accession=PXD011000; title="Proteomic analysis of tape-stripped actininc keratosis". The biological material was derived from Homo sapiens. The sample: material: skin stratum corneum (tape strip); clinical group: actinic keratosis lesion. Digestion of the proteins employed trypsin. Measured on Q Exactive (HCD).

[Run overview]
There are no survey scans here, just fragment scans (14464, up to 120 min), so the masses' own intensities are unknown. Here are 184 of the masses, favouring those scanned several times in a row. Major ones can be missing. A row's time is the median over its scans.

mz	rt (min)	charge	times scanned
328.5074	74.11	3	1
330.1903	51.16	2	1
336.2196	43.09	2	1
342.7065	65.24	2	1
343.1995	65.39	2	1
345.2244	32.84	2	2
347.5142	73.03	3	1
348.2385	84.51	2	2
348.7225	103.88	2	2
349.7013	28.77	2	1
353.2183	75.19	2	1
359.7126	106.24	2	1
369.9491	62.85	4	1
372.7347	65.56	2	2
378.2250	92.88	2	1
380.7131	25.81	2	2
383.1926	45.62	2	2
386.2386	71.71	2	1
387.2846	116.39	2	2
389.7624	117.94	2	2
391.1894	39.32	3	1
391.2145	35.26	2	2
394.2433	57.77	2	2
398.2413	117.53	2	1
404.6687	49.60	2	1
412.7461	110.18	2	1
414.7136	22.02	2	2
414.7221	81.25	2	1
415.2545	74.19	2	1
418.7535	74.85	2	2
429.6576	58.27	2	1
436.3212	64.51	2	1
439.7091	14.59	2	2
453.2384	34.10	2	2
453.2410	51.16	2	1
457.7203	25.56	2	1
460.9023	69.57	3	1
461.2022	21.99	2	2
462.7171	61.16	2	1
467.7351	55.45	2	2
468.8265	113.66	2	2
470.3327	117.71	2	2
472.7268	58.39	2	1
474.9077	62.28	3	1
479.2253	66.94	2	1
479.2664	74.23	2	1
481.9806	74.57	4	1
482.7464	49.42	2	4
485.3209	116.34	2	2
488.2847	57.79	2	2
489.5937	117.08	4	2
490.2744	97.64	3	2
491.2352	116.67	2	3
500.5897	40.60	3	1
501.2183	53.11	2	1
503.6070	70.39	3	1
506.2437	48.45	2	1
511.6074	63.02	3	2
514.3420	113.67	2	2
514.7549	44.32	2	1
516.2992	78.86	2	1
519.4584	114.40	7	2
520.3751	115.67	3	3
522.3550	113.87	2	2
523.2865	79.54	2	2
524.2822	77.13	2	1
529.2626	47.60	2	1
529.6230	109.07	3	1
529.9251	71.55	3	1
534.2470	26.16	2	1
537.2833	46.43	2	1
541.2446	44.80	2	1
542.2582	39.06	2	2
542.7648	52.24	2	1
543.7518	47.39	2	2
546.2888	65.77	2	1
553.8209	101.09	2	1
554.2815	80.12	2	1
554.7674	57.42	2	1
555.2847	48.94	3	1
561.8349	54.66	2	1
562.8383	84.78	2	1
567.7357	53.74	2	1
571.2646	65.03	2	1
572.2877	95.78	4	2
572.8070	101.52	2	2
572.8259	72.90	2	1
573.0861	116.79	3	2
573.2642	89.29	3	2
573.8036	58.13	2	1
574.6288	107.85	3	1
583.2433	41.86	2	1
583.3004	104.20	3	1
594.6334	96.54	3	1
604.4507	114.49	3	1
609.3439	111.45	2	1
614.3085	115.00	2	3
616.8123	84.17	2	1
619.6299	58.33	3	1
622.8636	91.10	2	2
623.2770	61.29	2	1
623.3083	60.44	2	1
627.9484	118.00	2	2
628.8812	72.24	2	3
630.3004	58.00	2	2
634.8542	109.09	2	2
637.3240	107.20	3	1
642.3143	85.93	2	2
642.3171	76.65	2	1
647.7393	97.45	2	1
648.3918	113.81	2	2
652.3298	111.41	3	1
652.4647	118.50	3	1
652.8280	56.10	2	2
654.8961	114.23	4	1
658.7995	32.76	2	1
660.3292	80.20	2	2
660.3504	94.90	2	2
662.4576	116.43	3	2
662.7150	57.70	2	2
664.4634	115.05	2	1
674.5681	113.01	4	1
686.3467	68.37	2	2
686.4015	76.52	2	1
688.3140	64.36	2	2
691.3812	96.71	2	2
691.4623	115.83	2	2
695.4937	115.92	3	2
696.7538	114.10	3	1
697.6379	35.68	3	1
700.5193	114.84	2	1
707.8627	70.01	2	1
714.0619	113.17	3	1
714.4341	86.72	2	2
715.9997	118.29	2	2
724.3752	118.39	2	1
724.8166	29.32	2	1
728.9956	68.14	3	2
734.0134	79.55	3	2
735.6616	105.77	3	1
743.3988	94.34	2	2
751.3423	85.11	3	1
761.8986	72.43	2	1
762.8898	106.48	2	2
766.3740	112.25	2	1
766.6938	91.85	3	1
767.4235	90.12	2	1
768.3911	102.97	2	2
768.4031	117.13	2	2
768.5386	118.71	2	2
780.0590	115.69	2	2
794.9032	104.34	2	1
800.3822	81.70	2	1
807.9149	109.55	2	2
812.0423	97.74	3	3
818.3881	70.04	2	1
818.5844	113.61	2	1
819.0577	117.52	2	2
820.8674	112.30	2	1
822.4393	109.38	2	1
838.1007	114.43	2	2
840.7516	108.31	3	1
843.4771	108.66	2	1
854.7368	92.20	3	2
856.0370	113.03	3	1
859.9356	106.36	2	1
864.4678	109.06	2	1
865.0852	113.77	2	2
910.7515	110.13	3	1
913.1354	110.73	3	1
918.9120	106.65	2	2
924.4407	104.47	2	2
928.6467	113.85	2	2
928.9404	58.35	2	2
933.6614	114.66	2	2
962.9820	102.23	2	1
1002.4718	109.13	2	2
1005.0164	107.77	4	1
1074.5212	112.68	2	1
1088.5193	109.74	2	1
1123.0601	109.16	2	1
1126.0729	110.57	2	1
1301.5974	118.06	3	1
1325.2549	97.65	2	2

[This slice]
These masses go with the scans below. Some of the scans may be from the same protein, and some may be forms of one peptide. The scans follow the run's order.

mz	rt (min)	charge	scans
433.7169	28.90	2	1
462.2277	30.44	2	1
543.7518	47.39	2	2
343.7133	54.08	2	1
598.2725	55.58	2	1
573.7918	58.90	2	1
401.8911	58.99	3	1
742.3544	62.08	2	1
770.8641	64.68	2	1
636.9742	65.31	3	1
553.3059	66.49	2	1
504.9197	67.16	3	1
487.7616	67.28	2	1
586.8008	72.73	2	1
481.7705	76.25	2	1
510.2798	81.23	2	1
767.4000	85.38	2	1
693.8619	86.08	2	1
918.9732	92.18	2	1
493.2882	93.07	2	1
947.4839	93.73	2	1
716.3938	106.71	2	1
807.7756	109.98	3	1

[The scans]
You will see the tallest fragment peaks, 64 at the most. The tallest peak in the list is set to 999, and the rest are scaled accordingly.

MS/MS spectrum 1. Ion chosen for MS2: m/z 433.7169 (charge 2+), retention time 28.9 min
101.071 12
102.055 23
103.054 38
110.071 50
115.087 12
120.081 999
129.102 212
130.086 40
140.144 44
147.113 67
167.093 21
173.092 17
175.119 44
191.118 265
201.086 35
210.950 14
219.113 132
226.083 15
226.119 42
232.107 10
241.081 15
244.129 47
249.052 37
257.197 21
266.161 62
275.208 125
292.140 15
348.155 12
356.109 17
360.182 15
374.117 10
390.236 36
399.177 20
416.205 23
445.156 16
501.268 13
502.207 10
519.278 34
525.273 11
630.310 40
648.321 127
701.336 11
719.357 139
Best hit: FAEEDKK
Certainty: near certain, 99%
Protein: Endoplasmic reticulum chaperone BiP (HSPA5, P11021)
Fragment ions: [(147.113, "y1"), (275.208, "y2"), (390.236, "y3"), (519.278, "y4"), (648.321, "y5"), (719.357, "y6"), (360.182, "y6 2+"), (219.113, "b2"), (348.155, "b3"), (129.102, "y1-H2O"), (130.086, "y1-NH3"), (257.197, "y2-H2O"), (501.268, "y4-H2O"), (630.310, "y5-H2O"), (191.118, "a2"), (173.092, "internal AE-CO"), (201.086, "internal AE"), (244.129, "internal DK"), (356.109, "internal EED-H2O"), (374.117, "internal EED"), (445.156, "internal AEED"), (102.055, "E immonium"), (120.081, "F immonium")]

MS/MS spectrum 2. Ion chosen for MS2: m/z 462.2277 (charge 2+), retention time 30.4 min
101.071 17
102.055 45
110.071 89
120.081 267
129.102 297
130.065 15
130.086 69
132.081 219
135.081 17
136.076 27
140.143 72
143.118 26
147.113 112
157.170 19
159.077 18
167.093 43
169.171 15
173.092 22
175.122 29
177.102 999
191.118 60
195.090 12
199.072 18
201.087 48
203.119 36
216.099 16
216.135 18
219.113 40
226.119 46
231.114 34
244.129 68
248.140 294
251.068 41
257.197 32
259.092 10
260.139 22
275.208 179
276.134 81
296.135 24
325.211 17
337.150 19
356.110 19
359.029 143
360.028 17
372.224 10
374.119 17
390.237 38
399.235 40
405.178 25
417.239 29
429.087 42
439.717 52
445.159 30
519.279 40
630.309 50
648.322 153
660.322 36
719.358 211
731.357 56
Against scan 1, this peptide measures about 57.02 Da heavier. Recurring here: scan 1's y1, y2, y3, y4, y5 and y6. Shifted by that mass: scan 1's b2 to 276.134, b3 to 405.178.
Best hit: [Carbamidomethyl]-FAEEDKK
Certainty: very likely, 85%
Protein: Endoplasmic reticulum chaperone BiP (HSPA5, P11021)
Fragment ions: [(147.113, "y1"), (275.208, "y2"), (390.237, "y3"), (519.279, "y4"), (260.139, "y4 2+"), (648.322, "y5"), (719.358, "y6"), (276.134, "b2"), (405.178, "b3"), (129.102, "y1-H2O"), (130.086, "y1-NH3"), (257.197, "y2-H2O"), (372.224, "y3-H2O"), (630.309, "y5-H2O"), (177.102, "a1"), (248.140, "a2"), (173.092, "internal AE-CO"), (201.087, "internal AE"), (216.135, "internal DK-CO"), (244.129, "internal DK"), (259.092, "internal EE"), (356.110, "internal EED-H2O"), (374.119, "internal EED"), (445.159, "internal AEED"), (102.055, "E immonium"), (120.081, "F immonium")]

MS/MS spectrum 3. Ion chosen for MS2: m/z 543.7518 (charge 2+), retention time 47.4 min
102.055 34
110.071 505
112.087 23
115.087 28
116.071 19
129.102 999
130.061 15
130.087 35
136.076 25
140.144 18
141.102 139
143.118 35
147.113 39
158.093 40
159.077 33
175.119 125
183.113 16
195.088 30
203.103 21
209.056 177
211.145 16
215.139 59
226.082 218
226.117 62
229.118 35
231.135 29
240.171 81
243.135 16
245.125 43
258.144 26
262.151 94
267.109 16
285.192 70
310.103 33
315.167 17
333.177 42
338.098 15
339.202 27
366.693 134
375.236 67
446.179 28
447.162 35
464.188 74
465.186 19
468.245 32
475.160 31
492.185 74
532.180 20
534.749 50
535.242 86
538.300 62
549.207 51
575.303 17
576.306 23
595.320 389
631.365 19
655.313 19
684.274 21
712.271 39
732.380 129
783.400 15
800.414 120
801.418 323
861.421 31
Best hit: QD[Dehydrated]EHGYISR
Certainty: very likely, 85%
Protein: Heat shock protein beta-1 (HSPB1, P04792)
Fragment ions: [(175.119, "y1"), (262.151, "y2"), (375.236, "y3"), (538.300, "y4"), (595.320, "y5"), (732.380, "y6"), (366.693, "y6 2+"), (861.421, "y7"), (226.082, "b2"), (492.185, "b4"), (549.207, "b5"), (712.271, "b6"), (158.093, "y1-NH3"), (245.125, "y2-NH3"), (209.056, "b2-NH3"), (338.098, "b3-NH3"), (475.160, "b4-NH3"), (532.180, "b5-NH3"), (464.188, "a4"), (684.274, "a6"), (534.749, "precursor-H2O 2+"), (535.242, "precursor-NH3 2+"), (195.088, "internal HG"), (267.109, "internal EH"), (102.055, "E immonium"), (110.071, "H immonium"), (112.087, "R-NH3 immonium"), (136.076, "Y immonium")]

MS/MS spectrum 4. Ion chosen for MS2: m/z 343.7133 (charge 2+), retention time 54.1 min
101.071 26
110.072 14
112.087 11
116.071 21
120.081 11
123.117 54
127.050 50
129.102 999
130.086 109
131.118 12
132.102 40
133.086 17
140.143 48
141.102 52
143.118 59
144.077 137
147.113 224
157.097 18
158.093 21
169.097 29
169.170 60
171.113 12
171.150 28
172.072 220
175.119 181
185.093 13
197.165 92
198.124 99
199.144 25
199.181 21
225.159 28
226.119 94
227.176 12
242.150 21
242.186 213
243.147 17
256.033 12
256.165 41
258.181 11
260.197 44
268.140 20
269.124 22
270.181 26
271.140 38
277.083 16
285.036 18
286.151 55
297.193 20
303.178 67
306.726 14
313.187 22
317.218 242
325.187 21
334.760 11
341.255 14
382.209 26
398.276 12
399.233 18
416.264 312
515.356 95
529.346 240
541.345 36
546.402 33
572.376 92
Best hit: [Carbamidomethyl]-GGVVGIK
Certainty: very likely, 90%
Protein: Fructose-bisphosphate aldolase A (ALDOA, P04075)
Fragment ions: [(147.113, "y1"), (260.197, "y2"), (317.218, "y3"), (515.356, "y5"), (258.181, "y5 2+"), (572.376, "y6"), (172.072, "b2"), (271.140, "b3"), (129.102, "y1-H2O"), (130.086, "y1-NH3"), (242.186, "y2-H2O"), (398.276, "y4-H2O"), (144.077, "a2"), (243.147, "a3"), (256.165, "internal GVV"), (270.181, "internal VGI"), (313.187, "internal GVVG")]

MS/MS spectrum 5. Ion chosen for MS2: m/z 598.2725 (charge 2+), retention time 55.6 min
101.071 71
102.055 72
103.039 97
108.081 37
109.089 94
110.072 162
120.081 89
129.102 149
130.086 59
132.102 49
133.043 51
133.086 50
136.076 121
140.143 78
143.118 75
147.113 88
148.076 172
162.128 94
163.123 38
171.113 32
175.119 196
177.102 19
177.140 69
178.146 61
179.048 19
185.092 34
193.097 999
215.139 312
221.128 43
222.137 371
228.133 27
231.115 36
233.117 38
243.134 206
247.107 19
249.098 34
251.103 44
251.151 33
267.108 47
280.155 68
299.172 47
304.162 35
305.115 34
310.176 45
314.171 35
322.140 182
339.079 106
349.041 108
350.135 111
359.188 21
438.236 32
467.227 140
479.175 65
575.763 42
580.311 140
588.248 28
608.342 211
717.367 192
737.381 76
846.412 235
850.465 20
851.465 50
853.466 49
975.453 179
Best hit: [Carbamidomethyl]-YEEHLYER
Certainty: very likely, 90%
Protein: Glutathione S-transferase class-mu 26 kDa isozyme (P08515, Schistosoma japonicum)
Fragment ions: [(175.119, "y1"), (304.162, "y2"), (467.227, "y3"), (580.311, "y4"), (717.367, "y5"), (359.188, "y5 2+"), (846.412, "y6"), (975.453, "y7"), (350.135, "b2"), (479.175, "b3"), (193.097, "a1"), (322.140, "a2"), (249.098, "internal EH-H2O"), (251.151, "internal HL"), (267.108, "internal EH"), (102.055, "E immonium"), (110.072, "H immonium"), (136.076, "Y immonium")]

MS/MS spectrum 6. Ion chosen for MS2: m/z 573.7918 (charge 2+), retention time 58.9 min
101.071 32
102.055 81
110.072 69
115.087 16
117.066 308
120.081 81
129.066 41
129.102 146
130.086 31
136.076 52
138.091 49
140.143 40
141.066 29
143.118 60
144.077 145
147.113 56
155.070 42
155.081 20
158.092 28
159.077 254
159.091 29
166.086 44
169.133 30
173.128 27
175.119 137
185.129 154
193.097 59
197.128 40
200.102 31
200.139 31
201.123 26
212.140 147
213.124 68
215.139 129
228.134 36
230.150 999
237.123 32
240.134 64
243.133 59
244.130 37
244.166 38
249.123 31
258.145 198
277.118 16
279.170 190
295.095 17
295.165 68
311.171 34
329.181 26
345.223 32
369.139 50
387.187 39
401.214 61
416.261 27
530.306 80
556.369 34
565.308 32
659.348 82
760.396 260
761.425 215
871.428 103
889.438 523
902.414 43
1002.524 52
Best hit: [Carbamidomethyl]-SLETENAGLR
Certainty: likely, 80%
Protein: Prelamin-A/C (LMNA, P02545), if the peptide is right
Fragment ions: [(175.119, "y1"), (345.223, "y3"), (416.261, "y4"), (530.306, "y5"), (659.348, "y6"), (760.396, "y7"), (889.438, "y8"), (1002.524, "y9"), (258.145, "b2"), (387.187, "b3"), (158.092, "y1-NH3"), (871.428, "y8-H2O"), (240.134, "b2-H2O"), (117.066, "a1"), (230.150, "a2"), (101.071, "internal AG-CO"), (129.066, "internal AG"), (215.139, "internal LE-CO"), (243.133, "internal LE"), (102.055, "E immonium")]

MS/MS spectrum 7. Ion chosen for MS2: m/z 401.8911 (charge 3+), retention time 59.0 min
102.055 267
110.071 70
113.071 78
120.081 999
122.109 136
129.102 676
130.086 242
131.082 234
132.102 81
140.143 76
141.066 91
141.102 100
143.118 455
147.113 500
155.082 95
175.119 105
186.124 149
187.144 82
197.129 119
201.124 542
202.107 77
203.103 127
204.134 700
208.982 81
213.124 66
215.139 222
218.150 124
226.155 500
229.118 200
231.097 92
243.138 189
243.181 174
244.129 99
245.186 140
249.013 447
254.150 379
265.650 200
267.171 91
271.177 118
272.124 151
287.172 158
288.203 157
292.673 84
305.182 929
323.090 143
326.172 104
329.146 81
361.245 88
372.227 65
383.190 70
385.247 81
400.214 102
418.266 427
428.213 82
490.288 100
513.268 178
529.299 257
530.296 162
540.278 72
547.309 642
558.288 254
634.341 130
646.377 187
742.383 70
Best hit: [Carbamidomethyl]-TKDGVVEITGK
Certainty: toss-up, 50%
Runners-up: TK[Carbamidomethyl]DGVVEITGK, long shot, 10%; TKD[Carbamidomethyl]GVVEITGK, long shot, 10%
Same sequence; the site is what is uncertain.
Protein: Heat shock protein beta-1 (HSPB1, P04792), if the peptide is right
Fragment ions for the leading candidate: [(147.113, "y1"), (204.134, "y2"), (305.182, "y3"), (418.266, "y4"), (547.309, "y5"), (646.377, "y6"), (287.172, "b2"), (558.288, "b5"), (129.102, "y1-H2O"), (130.086, "y1-NH3"), (186.124, "y2-H2O"), (201.124, "y4-NH3 2+"), (529.299, "y5-H2O"), (540.278, "b5-H2O"), (131.082, "a1"), (530.296, "a5"), (272.124, "internal DGV"), (102.055, "E immonium")]

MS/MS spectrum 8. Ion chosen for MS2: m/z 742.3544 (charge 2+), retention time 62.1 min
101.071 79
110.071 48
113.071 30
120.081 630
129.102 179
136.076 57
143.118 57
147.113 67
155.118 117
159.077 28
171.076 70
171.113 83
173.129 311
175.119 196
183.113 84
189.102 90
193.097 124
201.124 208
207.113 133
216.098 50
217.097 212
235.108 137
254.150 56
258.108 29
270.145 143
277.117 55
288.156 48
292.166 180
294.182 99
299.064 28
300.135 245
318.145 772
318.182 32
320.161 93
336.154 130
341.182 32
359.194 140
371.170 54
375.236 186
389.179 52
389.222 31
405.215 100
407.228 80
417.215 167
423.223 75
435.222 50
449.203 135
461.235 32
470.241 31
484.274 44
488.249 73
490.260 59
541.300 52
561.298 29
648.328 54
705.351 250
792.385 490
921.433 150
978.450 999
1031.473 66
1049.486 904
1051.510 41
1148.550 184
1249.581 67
Best hit: FSTVAGESGSADTVR
Certainty: near certain, 99%
Protein: Catalase (CAT, P04040)
Fragment ions: [(175.119, "y1"), (375.236, "y3"), (490.260, "y4"), (561.298, "y5"), (648.328, "y6"), (705.351, "y7"), (792.385, "y8"), (921.433, "y9"), (978.450, "y10"), (1049.486, "y11"), (1148.550, "y12"), (1249.581, "y13"), (235.108, "b2"), (336.154, "b3"), (435.222, "b4"), (1031.473, "y11-H2O"), (217.097, "b2-H2O"), (318.145, "b3-H2O"), (417.215, "b4-H2O"), (488.249, "b5-H2O"), (207.113, "a2"), (407.228, "a4"), (143.118, "internal VA-CO"), (159.077, "internal SA"), (171.113, "internal VA"), (173.129, "internal TV-CO"), (183.113, "internal TV-H2O"), (201.124, "internal TV"), (216.098, "internal GSA"), (258.108, "internal AGE"), (270.145, "internal STV-H2O"), (288.156, "internal STV"), (359.194, "internal STVA"), (120.081, "F immonium")]

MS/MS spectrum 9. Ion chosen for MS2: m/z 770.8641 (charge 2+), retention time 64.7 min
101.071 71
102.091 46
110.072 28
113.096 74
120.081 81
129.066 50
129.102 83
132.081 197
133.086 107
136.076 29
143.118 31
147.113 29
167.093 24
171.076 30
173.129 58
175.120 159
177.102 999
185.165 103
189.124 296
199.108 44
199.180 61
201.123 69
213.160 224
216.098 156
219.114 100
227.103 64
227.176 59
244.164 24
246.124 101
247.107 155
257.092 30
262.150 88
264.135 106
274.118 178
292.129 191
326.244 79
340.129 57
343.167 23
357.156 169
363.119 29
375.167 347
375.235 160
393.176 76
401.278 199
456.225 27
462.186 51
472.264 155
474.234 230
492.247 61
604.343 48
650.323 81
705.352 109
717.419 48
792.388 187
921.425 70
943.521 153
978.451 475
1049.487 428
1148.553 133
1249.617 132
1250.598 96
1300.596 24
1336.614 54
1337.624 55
Against scan 8, this peptide measures about 57.02 Da heavier. The peaks in common include that scan's y1, y3, y7, y8, y9, y10, y11 and y12. Moved by the same mass: scan 8's b2 to 292.129, b3 to 393.176, b4 to 492.247.
Best hit: [Carbamidomethyl]-FSTVAGESGSADTVR
Certainty: likely, 70%
Protein: Catalase (CAT, P04040), if the peptide is right
Fragment ions: [(175.120, "y1"), (375.235, "y3"), (705.352, "y7"), (792.388, "y8"), (921.425, "y9"), (978.451, "y10"), (1049.487, "y11"), (1148.553, "y12"), (1249.617, "y13"), (292.129, "b2"), (393.176, "b3"), (492.247, "b4"), (274.118, "b2-H2O"), (375.167, "b3-H2O"), (474.234, "b4-H2O"), (177.102, "a1"), (264.135, "a2"), (101.071, "internal AG-CO"), (129.066, "internal AG"), (173.129, "internal TV-CO"), (201.123, "internal TV"), (216.098, "internal GSA"), (120.081, "F immonium")]

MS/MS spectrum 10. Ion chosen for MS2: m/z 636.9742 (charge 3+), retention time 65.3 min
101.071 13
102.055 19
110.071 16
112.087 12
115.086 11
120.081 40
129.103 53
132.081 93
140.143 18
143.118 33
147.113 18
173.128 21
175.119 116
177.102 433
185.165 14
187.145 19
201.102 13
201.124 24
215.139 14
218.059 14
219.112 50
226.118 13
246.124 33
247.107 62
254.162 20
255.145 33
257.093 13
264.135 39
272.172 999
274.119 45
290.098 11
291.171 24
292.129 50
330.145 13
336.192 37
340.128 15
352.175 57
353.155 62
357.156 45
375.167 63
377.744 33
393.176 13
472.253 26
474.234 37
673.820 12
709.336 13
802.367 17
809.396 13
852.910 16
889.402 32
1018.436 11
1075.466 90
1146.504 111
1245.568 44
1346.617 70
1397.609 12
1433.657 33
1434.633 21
Best hit: [Carbamidomethyl]-FSTVAGESGSADTVRDPR
Certainty: toss-up, 40%
Protein: Catalase (CAT, P04040), if the peptide is right
Fragment ions: [(175.119, "y1"), (272.172, "y2"), (1346.617, "y13"), (673.820, "y13 2+"), (709.336, "y14 2+"), (809.396, "y16 2+"), (852.910, "y17 2+"), (292.129, "b2"), (393.176, "b3"), (254.162, "y2-H2O"), (255.145, "y2-NH3"), (274.119, "b2-H2O"), (375.167, "b3-H2O"), (474.234, "b4-H2O"), (177.102, "a1"), (264.135, "a2"), (173.128, "internal TV-CO"), (201.124, "internal TV"), (472.253, "internal DTVR"), (102.055, "E immonium"), (112.087, "R-NH3 immonium"), (120.081, "F immonium")]

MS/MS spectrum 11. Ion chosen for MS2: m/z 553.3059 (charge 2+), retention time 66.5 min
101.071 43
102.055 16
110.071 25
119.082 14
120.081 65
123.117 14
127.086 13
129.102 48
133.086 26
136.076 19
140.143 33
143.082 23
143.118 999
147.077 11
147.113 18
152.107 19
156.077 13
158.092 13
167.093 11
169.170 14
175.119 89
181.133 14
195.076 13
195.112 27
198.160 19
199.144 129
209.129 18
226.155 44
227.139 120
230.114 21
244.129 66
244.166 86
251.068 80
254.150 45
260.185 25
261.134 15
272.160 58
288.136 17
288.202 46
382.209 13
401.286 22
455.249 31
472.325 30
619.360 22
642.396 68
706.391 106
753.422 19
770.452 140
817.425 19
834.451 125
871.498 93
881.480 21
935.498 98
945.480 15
Best hit: [Carbamidomethyl]-LTQSM[Oxidation]AIIR
Certainty: very likely, 85%
Protein: Glutathione S-transferase class-mu 26 kDa isozyme (P08515, Schistosoma japonicum)
Fragment ions: [(175.119, "y1"), (288.202, "y2"), (401.286, "y3"), (472.325, "y4"), (619.360, "y5"), (706.391, "y6"), (834.451, "y7"), (935.498, "y8"), (272.160, "b2"), (158.092, "y1-NH3"), (642.396, "y6-CH4SO"), (770.452, "y7-CH4SO"), (817.425, "y7-NH3"), (871.498, "y8-CH4SO"), (254.150, "b2-H2O"), (382.209, "b3-H2O"), (143.118, "a1"), (244.166, "a2"), (230.114, "internal TQ"), (101.071, "Q immonium")]

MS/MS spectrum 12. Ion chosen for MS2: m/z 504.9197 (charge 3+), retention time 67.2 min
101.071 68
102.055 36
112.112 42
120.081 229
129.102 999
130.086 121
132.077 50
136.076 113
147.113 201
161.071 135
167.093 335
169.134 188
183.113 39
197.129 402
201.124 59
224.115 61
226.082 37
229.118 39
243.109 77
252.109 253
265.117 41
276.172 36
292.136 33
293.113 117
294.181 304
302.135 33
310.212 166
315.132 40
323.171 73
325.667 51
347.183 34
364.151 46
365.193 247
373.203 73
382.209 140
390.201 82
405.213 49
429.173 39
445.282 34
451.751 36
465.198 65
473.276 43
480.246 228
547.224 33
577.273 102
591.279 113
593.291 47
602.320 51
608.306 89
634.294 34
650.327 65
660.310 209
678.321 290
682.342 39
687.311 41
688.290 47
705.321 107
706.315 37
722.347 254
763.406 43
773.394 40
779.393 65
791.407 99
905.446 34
Best hit: [Carbamidomethyl]-LGHPDTLNQGEFK
Certainty: toss-up, 55%
Runners-up: LGH[Carbamidomethyl]PDTLNQGEFK, long shot, 15%
Same sequence; the site is what is uncertain.
Protein: Protein S100-A9 (S100A9, P06702), if the peptide is right
Fragment ions for the leading candidate: [(147.113, "y1"), (294.181, "y2"), (480.246, "y4"), (608.306, "y5"), (722.347, "y6"), (365.193, "b3"), (577.273, "b5"), (678.321, "b6"), (791.407, "b7"), (905.446, "b8"), (129.102, "y1-H2O"), (130.086, "y1-NH3"), (276.172, "y2-H2O"), (405.213, "y3-H2O"), (591.279, "y5-NH3"), (705.321, "y6-NH3"), (347.183, "b3-H2O"), (660.310, "b6-H2O"), (773.394, "b7-H2O"), (650.327, "a6"), (763.406, "a7"), (315.132, "internal QGE"), (429.173, "internal NQGE"), (101.071, "Q immonium"), (102.055, "E immonium"), (120.081, "F immonium")]

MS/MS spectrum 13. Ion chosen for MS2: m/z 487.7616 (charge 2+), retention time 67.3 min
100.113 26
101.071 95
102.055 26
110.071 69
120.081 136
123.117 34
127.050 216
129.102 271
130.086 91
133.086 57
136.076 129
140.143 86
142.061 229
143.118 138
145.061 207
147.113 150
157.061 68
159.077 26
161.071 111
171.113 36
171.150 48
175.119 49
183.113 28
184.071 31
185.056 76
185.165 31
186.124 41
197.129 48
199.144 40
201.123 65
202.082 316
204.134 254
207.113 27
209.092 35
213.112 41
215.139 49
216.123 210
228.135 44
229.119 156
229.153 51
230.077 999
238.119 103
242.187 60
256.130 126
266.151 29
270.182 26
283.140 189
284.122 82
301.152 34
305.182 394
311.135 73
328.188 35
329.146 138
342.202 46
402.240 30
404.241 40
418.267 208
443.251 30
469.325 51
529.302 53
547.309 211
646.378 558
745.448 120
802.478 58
Best hit: [Carbamidomethyl]-DGVVEITGK
Certainty: likely, 70%
Protein: Heat shock protein beta-1 (HSPB1, P04792), if the peptide is right
Fragment ions: [(147.113, "y1"), (204.134, "y2"), (305.182, "y3"), (418.267, "y4"), (547.309, "y5"), (646.378, "y6"), (745.448, "y7"), (230.077, "b2"), (329.146, "b3"), (129.102, "y1-H2O"), (130.086, "y1-NH3"), (186.124, "y2-H2O"), (201.123, "y4-NH3 2+"), (529.302, "y5-H2O"), (311.135, "b3-H2O"), (145.061, "a1"), (202.082, "a2"), (301.152, "a3"), (159.077, "internal TG"), (171.150, "internal VV-CO"), (197.129, "internal IT-H2O"), (199.144, "internal VV"), (215.139, "internal IT"), (229.119, "internal VE"), (328.188, "internal VVE"), (342.202, "internal VEI"), (443.251, "internal VEIT"), (102.055, "E immonium")]

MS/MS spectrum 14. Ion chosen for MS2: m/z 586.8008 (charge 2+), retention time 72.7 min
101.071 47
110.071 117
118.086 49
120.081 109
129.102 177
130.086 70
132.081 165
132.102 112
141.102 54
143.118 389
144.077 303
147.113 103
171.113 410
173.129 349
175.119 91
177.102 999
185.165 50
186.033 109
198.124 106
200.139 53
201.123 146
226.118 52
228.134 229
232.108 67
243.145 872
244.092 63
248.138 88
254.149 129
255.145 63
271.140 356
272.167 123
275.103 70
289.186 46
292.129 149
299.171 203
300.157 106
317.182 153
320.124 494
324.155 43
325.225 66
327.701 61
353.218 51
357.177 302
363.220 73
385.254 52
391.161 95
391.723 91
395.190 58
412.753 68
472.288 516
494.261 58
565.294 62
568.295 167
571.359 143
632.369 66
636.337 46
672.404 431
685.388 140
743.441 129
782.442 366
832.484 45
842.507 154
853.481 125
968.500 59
Best hit: [Carbamidomethyl]-FDAPPEAVAAK
Certainty: likely, 80%
Protein: Secretoglobin family 1D member 2 (SCGB1D2, O95969), if the peptide is right
Fragment ions: [(147.113, "y1"), (289.186, "y3"), (685.388, "y7"), (782.442, "y8"), (391.723, "y8 2+"), (853.481, "y9"), (968.500, "y10"), (320.124, "b2"), (391.161, "b3"), (129.102, "y1-H2O"), (130.086, "y1-NH3"), (200.139, "y2-H2O"), (201.123, "y2-NH3"), (177.102, "a1"), (292.129, "a2"), (300.157, "internal EAV"), (324.155, "internal PPE"), (395.190, "internal APPE"), (494.261, "internal PPEAV"), (565.294, "internal PPEAVA"), (120.081, "F immonium")]

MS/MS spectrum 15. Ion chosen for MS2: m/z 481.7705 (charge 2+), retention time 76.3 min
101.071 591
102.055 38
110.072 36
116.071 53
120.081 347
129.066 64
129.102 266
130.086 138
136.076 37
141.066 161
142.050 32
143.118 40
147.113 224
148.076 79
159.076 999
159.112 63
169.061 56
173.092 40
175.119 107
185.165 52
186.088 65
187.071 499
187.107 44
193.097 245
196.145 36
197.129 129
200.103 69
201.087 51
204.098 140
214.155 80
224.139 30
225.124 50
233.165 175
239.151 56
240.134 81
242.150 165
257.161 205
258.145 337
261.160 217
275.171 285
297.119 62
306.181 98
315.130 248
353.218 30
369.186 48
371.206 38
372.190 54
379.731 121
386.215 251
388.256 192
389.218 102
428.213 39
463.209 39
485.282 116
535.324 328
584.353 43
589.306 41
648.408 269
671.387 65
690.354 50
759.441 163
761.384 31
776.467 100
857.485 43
Best hit: DAQIFIQK
Certainty: toss-up, 60%
Runners-up: DAQLFIQK, toss-up, 40%
Mass alone cannot separate the I and L versions.
Protein: Catalase (CAT, P04040)
Fragment ions for the leading candidate: [(147.113, "y1"), (275.171, "y2"), (388.256, "y3"), (535.324, "y4"), (648.408, "y5"), (776.467, "y6"), (187.071, "b2"), (315.130, "b3"), (428.213, "b4"), (129.102, "y1-H2O"), (130.086, "y1-NH3"), (257.161, "y2-H2O"), (258.145, "y2-NH3"), (759.441, "y6-NH3"), (169.061, "b2-H2O"), (297.119, "b3-H2O"), (159.076, "a2"), (200.103, "internal AQ"), (214.155, "internal QI-CO"), (233.165, "internal IF-CO"), (242.150, "internal QI"), (261.160, "internal IF"), (389.218, "internal QIF"), (101.071, "Q immonium"), (120.081, "F immonium")]
Further peaks fit a co-eluting peptide: VIKGEEISVVPNR, charge 3, m/z 480.61; its peaks: y1 175.119, y3 386.215, y4 485.282, y5 584.353, y6 671.387

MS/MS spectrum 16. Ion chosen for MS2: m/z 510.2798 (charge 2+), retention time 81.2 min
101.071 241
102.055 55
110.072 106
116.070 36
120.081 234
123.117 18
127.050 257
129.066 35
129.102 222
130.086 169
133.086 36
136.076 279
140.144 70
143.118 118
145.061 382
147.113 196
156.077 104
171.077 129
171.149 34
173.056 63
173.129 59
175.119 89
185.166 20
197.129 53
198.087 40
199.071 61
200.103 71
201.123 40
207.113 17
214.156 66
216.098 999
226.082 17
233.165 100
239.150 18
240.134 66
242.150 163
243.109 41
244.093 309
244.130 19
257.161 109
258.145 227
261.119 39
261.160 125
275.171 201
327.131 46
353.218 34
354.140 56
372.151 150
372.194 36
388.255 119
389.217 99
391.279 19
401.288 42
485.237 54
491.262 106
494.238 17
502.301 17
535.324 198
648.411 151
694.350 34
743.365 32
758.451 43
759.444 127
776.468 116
Best hit: [Carbamidomethyl]-DAQIFIQK
Certainty: toss-up, 45%
Runners-up: [Carbamidomethyl]-DAQLFIQK, toss-up, 45%
Mass alone cannot separate the I and L versions.
Protein: Catalase (CAT, P04040)
Fragment ions for the leading candidate: [(147.113, "y1"), (275.171, "y2"), (388.255, "y3"), (535.324, "y4"), (648.411, "y5"), (776.468, "y6"), (173.056, "b1"), (244.093, "b2"), (372.151, "b3"), (485.237, "b4"), (129.102, "y1-H2O"), (130.086, "y1-NH3"), (257.161, "y2-H2O"), (258.145, "y2-NH3"), (759.444, "y6-NH3"), (226.082, "b2-H2O"), (354.140, "b3-H2O"), (145.061, "a1"), (216.098, "a2"), (200.103, "internal AQ"), (214.156, "internal QI-CO"), (233.165, "internal IF-CO"), (242.150, "internal QI"), (261.160, "internal IF"), (389.217, "internal QIF"), (502.301, "internal QIFI"), (101.071, "Q immonium"), (120.081, "F immonium")]

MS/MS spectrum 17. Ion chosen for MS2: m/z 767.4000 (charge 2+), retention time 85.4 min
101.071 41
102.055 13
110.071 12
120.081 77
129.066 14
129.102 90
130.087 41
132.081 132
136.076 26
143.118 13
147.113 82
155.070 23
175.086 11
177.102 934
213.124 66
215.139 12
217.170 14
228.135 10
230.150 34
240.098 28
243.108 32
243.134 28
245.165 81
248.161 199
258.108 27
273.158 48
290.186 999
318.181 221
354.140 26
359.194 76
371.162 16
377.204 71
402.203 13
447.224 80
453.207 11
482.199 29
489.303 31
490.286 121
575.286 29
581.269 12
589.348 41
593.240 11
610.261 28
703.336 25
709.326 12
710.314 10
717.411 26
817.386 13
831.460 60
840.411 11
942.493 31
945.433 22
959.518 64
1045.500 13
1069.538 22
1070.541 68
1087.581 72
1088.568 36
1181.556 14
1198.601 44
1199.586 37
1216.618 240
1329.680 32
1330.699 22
Best hit: [Carbamidomethyl]-FLEQQNQVLETK
Certainty: likely, 70%
Protein: Keratin, type II cytoskeletal 73 (KRT73, Q86Y46) (or a close relative), if the peptide is right
Fragment ions: [(147.113, "y1"), (248.161, "y2"), (377.204, "y3"), (490.286, "y4"), (589.348, "y5"), (717.411, "y6"), (831.460, "y7"), (959.518, "y8"), (1087.581, "y9"), (1216.618, "y10"), (318.181, "b2"), (447.224, "b3"), (575.286, "b4"), (703.336, "b5"), (817.386, "b6"), (945.433, "b7"), (129.102, "y1-H2O"), (130.087, "y1-NH3"), (230.150, "y2-H2O"), (359.194, "y3-H2O"), (942.493, "y8-NH3"), (1070.541, "y9-NH3"), (1198.601, "y10-H2O"), (1199.586, "y10-NH3"), (177.102, "a1"), (290.186, "a2"), (215.139, "internal LE-CO"), (228.135, "internal QV"), (240.098, "internal EQ-H2O"), (243.108, "internal QN"), (243.134, "internal LE"), (258.108, "internal EQ"), (101.071, "Q immonium"), (102.055, "E immonium"), (120.081, "F immonium")]

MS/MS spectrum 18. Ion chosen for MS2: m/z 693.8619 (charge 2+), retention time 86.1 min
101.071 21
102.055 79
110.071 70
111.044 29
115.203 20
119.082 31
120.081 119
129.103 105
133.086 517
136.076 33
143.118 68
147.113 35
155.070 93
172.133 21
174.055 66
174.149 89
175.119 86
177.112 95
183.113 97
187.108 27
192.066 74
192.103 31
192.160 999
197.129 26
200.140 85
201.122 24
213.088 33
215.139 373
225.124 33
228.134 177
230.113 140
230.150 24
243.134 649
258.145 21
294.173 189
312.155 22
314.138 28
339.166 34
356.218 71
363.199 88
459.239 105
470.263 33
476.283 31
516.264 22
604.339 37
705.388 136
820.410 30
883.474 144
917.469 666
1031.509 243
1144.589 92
Best hit: LEINPDTGAISTR
Certainty: very likely, 90%
Protein: Cadherin-1 (CDH1, P12830)
Fragment ions: [(175.119, "y1"), (363.199, "y3"), (476.283, "y4"), (604.339, "y6"), (705.388, "y7"), (820.410, "y8"), (917.469, "y9"), (459.239, "y9 2+"), (1031.509, "y10"), (516.264, "y10 2+"), (1144.589, "y11"), (243.134, "b2"), (356.218, "b3"), (470.263, "b4"), (225.124, "b2-H2O"), (215.139, "a2"), (183.113, "internal IS-H2O"), (200.140, "internal IN-CO"), (201.122, "internal IS"), (213.088, "internal PD"), (228.134, "internal IN"), (230.113, "internal TGA"), (102.055, "E immonium")]

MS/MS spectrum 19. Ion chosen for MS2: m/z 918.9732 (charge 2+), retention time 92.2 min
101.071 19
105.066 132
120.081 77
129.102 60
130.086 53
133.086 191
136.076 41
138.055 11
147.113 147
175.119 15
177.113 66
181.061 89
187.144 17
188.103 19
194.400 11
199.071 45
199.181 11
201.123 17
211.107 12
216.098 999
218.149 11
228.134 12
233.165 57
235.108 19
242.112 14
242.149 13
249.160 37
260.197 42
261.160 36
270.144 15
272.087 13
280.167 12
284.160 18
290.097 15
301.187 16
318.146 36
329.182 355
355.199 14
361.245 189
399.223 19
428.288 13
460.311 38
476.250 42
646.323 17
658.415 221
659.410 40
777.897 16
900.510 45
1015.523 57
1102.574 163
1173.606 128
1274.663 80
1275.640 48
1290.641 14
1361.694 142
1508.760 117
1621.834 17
Best hit: SQIFSTASDNQPTVTIK
Certainty: near certain, 99%
Protein: Endoplasmic reticulum chaperone BiP (HSPA5, P11021)
Fragment ions: [(147.113, "y1"), (260.197, "y2"), (361.245, "y3"), (460.311, "y4"), (658.415, "y6"), (900.510, "y8"), (1102.574, "y10"), (1173.606, "y11"), (1274.663, "y12"), (1361.694, "y13"), (1508.760, "y14"), (1621.834, "y15"), (216.098, "b2"), (329.182, "b3"), (476.250, "b4"), (129.102, "y1-H2O"), (130.086, "y1-NH3"), (199.071, "b2-NH3"), (646.323, "b6-H2O"), (188.103, "a2"), (301.187, "a3"), (201.123, "internal TV"), (233.165, "internal IF-CO"), (235.108, "internal FS"), (242.149, "internal QI"), (261.160, "internal IF"), (399.223, "internal PTVT"), (101.071, "Q immonium"), (120.081, "F immonium")]

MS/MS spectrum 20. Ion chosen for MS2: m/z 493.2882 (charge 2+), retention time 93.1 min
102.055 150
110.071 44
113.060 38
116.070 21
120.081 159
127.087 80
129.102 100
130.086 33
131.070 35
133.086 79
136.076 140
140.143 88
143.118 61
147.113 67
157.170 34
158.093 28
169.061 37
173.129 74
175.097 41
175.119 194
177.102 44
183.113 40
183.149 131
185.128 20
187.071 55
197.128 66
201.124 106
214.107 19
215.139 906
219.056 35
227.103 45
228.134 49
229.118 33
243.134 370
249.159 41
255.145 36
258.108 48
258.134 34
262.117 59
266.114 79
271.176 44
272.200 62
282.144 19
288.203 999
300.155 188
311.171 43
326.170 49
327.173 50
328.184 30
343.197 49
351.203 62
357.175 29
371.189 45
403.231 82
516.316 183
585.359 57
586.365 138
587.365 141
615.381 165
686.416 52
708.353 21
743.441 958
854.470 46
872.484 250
Best hit: LEGAVLDIR
Certainty: near certain, 99%
Protein: Glutathione S-transferase class-mu 26 kDa isozyme (P08515, Schistosoma japonicum)
Fragment ions: [(175.119, "y1"), (288.203, "y2"), (403.231, "y3"), (516.316, "y4"), (615.381, "y5"), (686.416, "y6"), (743.441, "y7"), (872.484, "y8"), (243.134, "b2"), (300.155, "b3"), (371.189, "b4"), (158.093, "y1-NH3"), (271.176, "y2-NH3"), (854.470, "y8-H2O"), (282.144, "b3-H2O"), (215.139, "a2"), (343.197, "a4"), (169.061, "internal EG-H2O"), (187.071, "internal EG"), (201.124, "internal LD-CO"), (228.134, "internal GAV"), (229.118, "internal LD"), (258.108, "internal EGA"), (357.175, "internal EGAV"), (102.055, "E immonium")]

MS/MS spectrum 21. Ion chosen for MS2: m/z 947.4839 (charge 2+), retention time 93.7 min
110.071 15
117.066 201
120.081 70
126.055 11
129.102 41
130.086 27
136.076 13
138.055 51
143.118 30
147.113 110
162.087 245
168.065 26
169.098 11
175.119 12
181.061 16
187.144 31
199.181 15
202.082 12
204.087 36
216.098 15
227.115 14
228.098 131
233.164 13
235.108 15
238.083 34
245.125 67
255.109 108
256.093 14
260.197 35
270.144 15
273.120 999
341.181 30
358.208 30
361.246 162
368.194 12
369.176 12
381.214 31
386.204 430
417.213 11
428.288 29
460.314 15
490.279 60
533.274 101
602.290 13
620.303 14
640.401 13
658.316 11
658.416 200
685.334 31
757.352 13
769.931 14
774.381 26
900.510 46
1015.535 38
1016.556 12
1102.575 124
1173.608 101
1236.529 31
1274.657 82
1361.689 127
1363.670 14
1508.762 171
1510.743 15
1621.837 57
Relative to scan 19, this peptide measures about 57.02 Da heavier. The peaks in common include scan 19's y6, y8, y10, y11, y12, y13, y14 and y15. Moved by the same mass: that scan's b2 to 273.120, b3 to 386.204, b4 to 533.274.
Best hit: [Carbamidomethyl]-SQIFSTASDNQPTVTIK
Certainty: likely, 65%
Protein: Endoplasmic reticulum chaperone BiP (HSPA5, P11021), if the peptide is right
Fragment ions: [(147.113, "y1"), (260.197, "y2"), (361.246, "y3"), (460.314, "y4"), (658.416, "y6"), (900.510, "y8"), (1015.535, "y9"), (1102.575, "y10"), (1173.608, "y11"), (1274.657, "y12"), (1361.689, "y13"), (1508.762, "y14"), (1621.837, "y15"), (273.120, "b2"), (386.204, "b3"), (533.274, "b4"), (620.303, "b5"), (129.102, "y1-H2O"), (130.086, "y1-NH3"), (640.401, "y6-H2O"), (255.109, "b2-H2O"), (256.093, "b2-NH3"), (368.194, "b3-H2O"), (369.176, "b3-NH3"), (602.290, "b5-H2O"), (774.381, "b7-H2O"), (117.066, "a1"), (245.125, "a2"), (358.208, "a3"), (235.108, "internal FS"), (120.081, "F immonium")]

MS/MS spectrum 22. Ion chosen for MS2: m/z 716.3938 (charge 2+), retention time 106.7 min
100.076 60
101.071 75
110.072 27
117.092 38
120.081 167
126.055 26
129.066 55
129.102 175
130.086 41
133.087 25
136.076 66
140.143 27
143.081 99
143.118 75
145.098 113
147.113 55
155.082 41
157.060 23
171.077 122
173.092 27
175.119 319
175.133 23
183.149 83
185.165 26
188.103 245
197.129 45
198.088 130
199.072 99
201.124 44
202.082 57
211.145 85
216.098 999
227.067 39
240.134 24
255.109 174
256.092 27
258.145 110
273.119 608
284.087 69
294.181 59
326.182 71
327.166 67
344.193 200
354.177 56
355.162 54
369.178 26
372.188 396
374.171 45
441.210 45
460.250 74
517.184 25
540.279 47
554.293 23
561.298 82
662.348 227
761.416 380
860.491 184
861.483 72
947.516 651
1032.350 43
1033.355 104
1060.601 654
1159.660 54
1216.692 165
Best hit: NTGVISVVTTGLDR
Certainty: near certain, 99%
Protein: Cadherin-1 (CDH1, P12830)
Fragment ions: [(175.119, "y1"), (460.250, "y4"), (561.298, "y5"), (662.348, "y6"), (761.416, "y7"), (860.491, "y8"), (947.516, "y9"), (1060.601, "y10"), (1159.660, "y11"), (1216.692, "y12"), (216.098, "b2"), (273.119, "b3"), (372.188, "b4"), (198.088, "b2-H2O"), (199.072, "b2-NH3"), (255.109, "b3-H2O"), (256.092, "b3-NH3"), (354.177, "b4-H2O"), (355.162, "b4-NH3"), (554.293, "b6-H2O"), (188.103, "a2"), (344.193, "a4"), (201.124, "internal IS"), (240.134, "internal TGV-H2O"), (258.145, "internal TGV")]

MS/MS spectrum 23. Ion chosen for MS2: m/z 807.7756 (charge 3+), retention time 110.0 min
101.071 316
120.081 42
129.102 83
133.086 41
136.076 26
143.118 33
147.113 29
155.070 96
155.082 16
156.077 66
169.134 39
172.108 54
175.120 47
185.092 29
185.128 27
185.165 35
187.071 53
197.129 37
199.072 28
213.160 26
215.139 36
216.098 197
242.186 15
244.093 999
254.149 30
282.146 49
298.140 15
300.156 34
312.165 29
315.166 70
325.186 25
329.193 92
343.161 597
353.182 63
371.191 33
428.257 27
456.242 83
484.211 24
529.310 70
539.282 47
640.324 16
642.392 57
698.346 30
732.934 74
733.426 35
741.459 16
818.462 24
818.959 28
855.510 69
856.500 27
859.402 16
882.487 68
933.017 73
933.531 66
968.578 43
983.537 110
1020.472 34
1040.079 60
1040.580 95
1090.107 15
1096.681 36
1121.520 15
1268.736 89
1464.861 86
Best hit: [Carbamidomethyl]-ADVLTTGAGNPVGDKLNVITVGPR
Certainty: likely, 75%
Protein: Catalase (CAT, P04040), if the peptide is right
Fragment ions: [(175.120, "y1"), (329.193, "y3"), (428.257, "y4"), (529.310, "y5"), (642.392, "y6"), (741.459, "y7"), (855.510, "y8"), (968.578, "y9"), (1096.681, "y10"), (1268.736, "y12"), (1464.861, "y14"), (732.934, "y14 2+"), (818.462, "y16 2+"), (882.487, "y18 2+"), (933.017, "y19 2+"), (983.537, "y20 2+"), (1040.079, "y21 2+"), (244.093, "b2"), (343.161, "b3"), (456.242, "b4"), (312.165, "y3-NH3"), (539.282, "b5-H2O"), (640.324, "b6-H2O"), (101.071, "a1"), (216.098, "a2"), (315.166, "a3"), (155.082, "internal GP"), (169.134, "internal PV-CO"), (185.165, "internal VL-CO"), (197.129, "internal PV"), (213.160, "internal VL"), (215.139, "internal LT"), (242.186, "internal KL"), (254.149, "internal PVG"), (818.959, "y16 2+ 13C"), (1040.580, "y21 2+ 13C")]

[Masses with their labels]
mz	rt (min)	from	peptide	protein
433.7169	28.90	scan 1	FAEEDKK	HSPA5
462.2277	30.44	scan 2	[Carbamidomethyl]-FAEEDKK	HSPA5
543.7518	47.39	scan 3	QD[Dehydrated]EHGYISR	HSPB1
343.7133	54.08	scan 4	[Carbamidomethyl]-GGVVGIK	ALDOA
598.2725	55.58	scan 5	[Carbamidomethyl]-YEEHLYER	Glutathione S-transferase class-mu 26 kDa isozyme (P08515)
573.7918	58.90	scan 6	[Carbamidomethyl]-SLETENAGLR (uncertain)	LMNA, if the peptide is right
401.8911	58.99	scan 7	[Carbamidomethyl]-TKDGVVEITGK (uncertain)	HSPB1, if the peptide is right
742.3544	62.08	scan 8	FSTVAGESGSADTVR	CAT
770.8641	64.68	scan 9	[Carbamidomethyl]-FSTVAGESGSADTVR (uncertain)	CAT, if the peptide is right
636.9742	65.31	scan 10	[Carbamidomethyl]-FSTVAGESGSADTVRDPR (only a guess)	CAT, if the peptide is right
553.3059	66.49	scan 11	[Carbamidomethyl]-LTQSM[Oxidation]AIIR	Glutathione S-transferase class-mu 26 kDa isozyme (P08515)
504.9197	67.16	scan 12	[Carbamidomethyl]-LGHPDTLNQGEFK (uncertain)	S100A9, if the peptide is right
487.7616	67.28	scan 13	[Carbamidomethyl]-DGVVEITGK (uncertain)	HSPB1, if the peptide is right
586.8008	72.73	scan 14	[Carbamidomethyl]-FDAPPEAVAAK (uncertain)	SCGB1D2, if the peptide is right
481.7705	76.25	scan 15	DAQIFIQK (I or L uncertain)	CAT
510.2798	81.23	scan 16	[Carbamidomethyl]-DAQIFIQK (I or L uncertain)	CAT
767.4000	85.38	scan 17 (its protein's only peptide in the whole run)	[Carbamidomethyl]-FLEQQNQVLETK (uncertain)	KRT73 (or a close relative), if the peptide is right (rests on one peptide)
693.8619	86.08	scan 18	LEINPDTGAISTR	CDH1
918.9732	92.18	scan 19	SQIFSTASDNQPTVTIK	HSPA5
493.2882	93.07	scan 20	LEGAVLDIR	Glutathione S-transferase class-mu 26 kDa isozyme (P08515)
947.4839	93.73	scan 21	[Carbamidomethyl]-SQIFSTASDNQPTVTIK (uncertain)	HSPA5, if the peptide is right
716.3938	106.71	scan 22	NTGVISVVTTGLDR	CDH1
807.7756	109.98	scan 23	[Carbamidomethyl]-ADVLTTGAGNPVGDKLNVITVGPR (uncertain)	CAT, if the peptide is right

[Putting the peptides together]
- Scans 1, 2 and 19: 2 peptides of Endoplasmic reticulum chaperone BiP (HSPA5, P11021). These scans cover residues 448-464 and 548-554 of its 654 residues. Scan 21 may belong here too.
- Scans 5, 11 and 20: 3 peptides of Glutathione S-transferase class-mu 26 kDa isozyme (P08515, Schistosoma japonicum). These scans cover residues 28-35, 65-73 and 95-103 of its 218 residues.
- Scans 8, 15 and 16: 2 peptides of Catalase (CAT, P04040). These scans cover residues 113-127 and 469-476 of its 527 residues. Scans 9, 10 and 23 may belong here too.
- Scans 18 and 22: 2 peptides of Cadherin-1 (CDH1, P12830). These scans cover residues 322-335 and 533-545 of its 882 residues.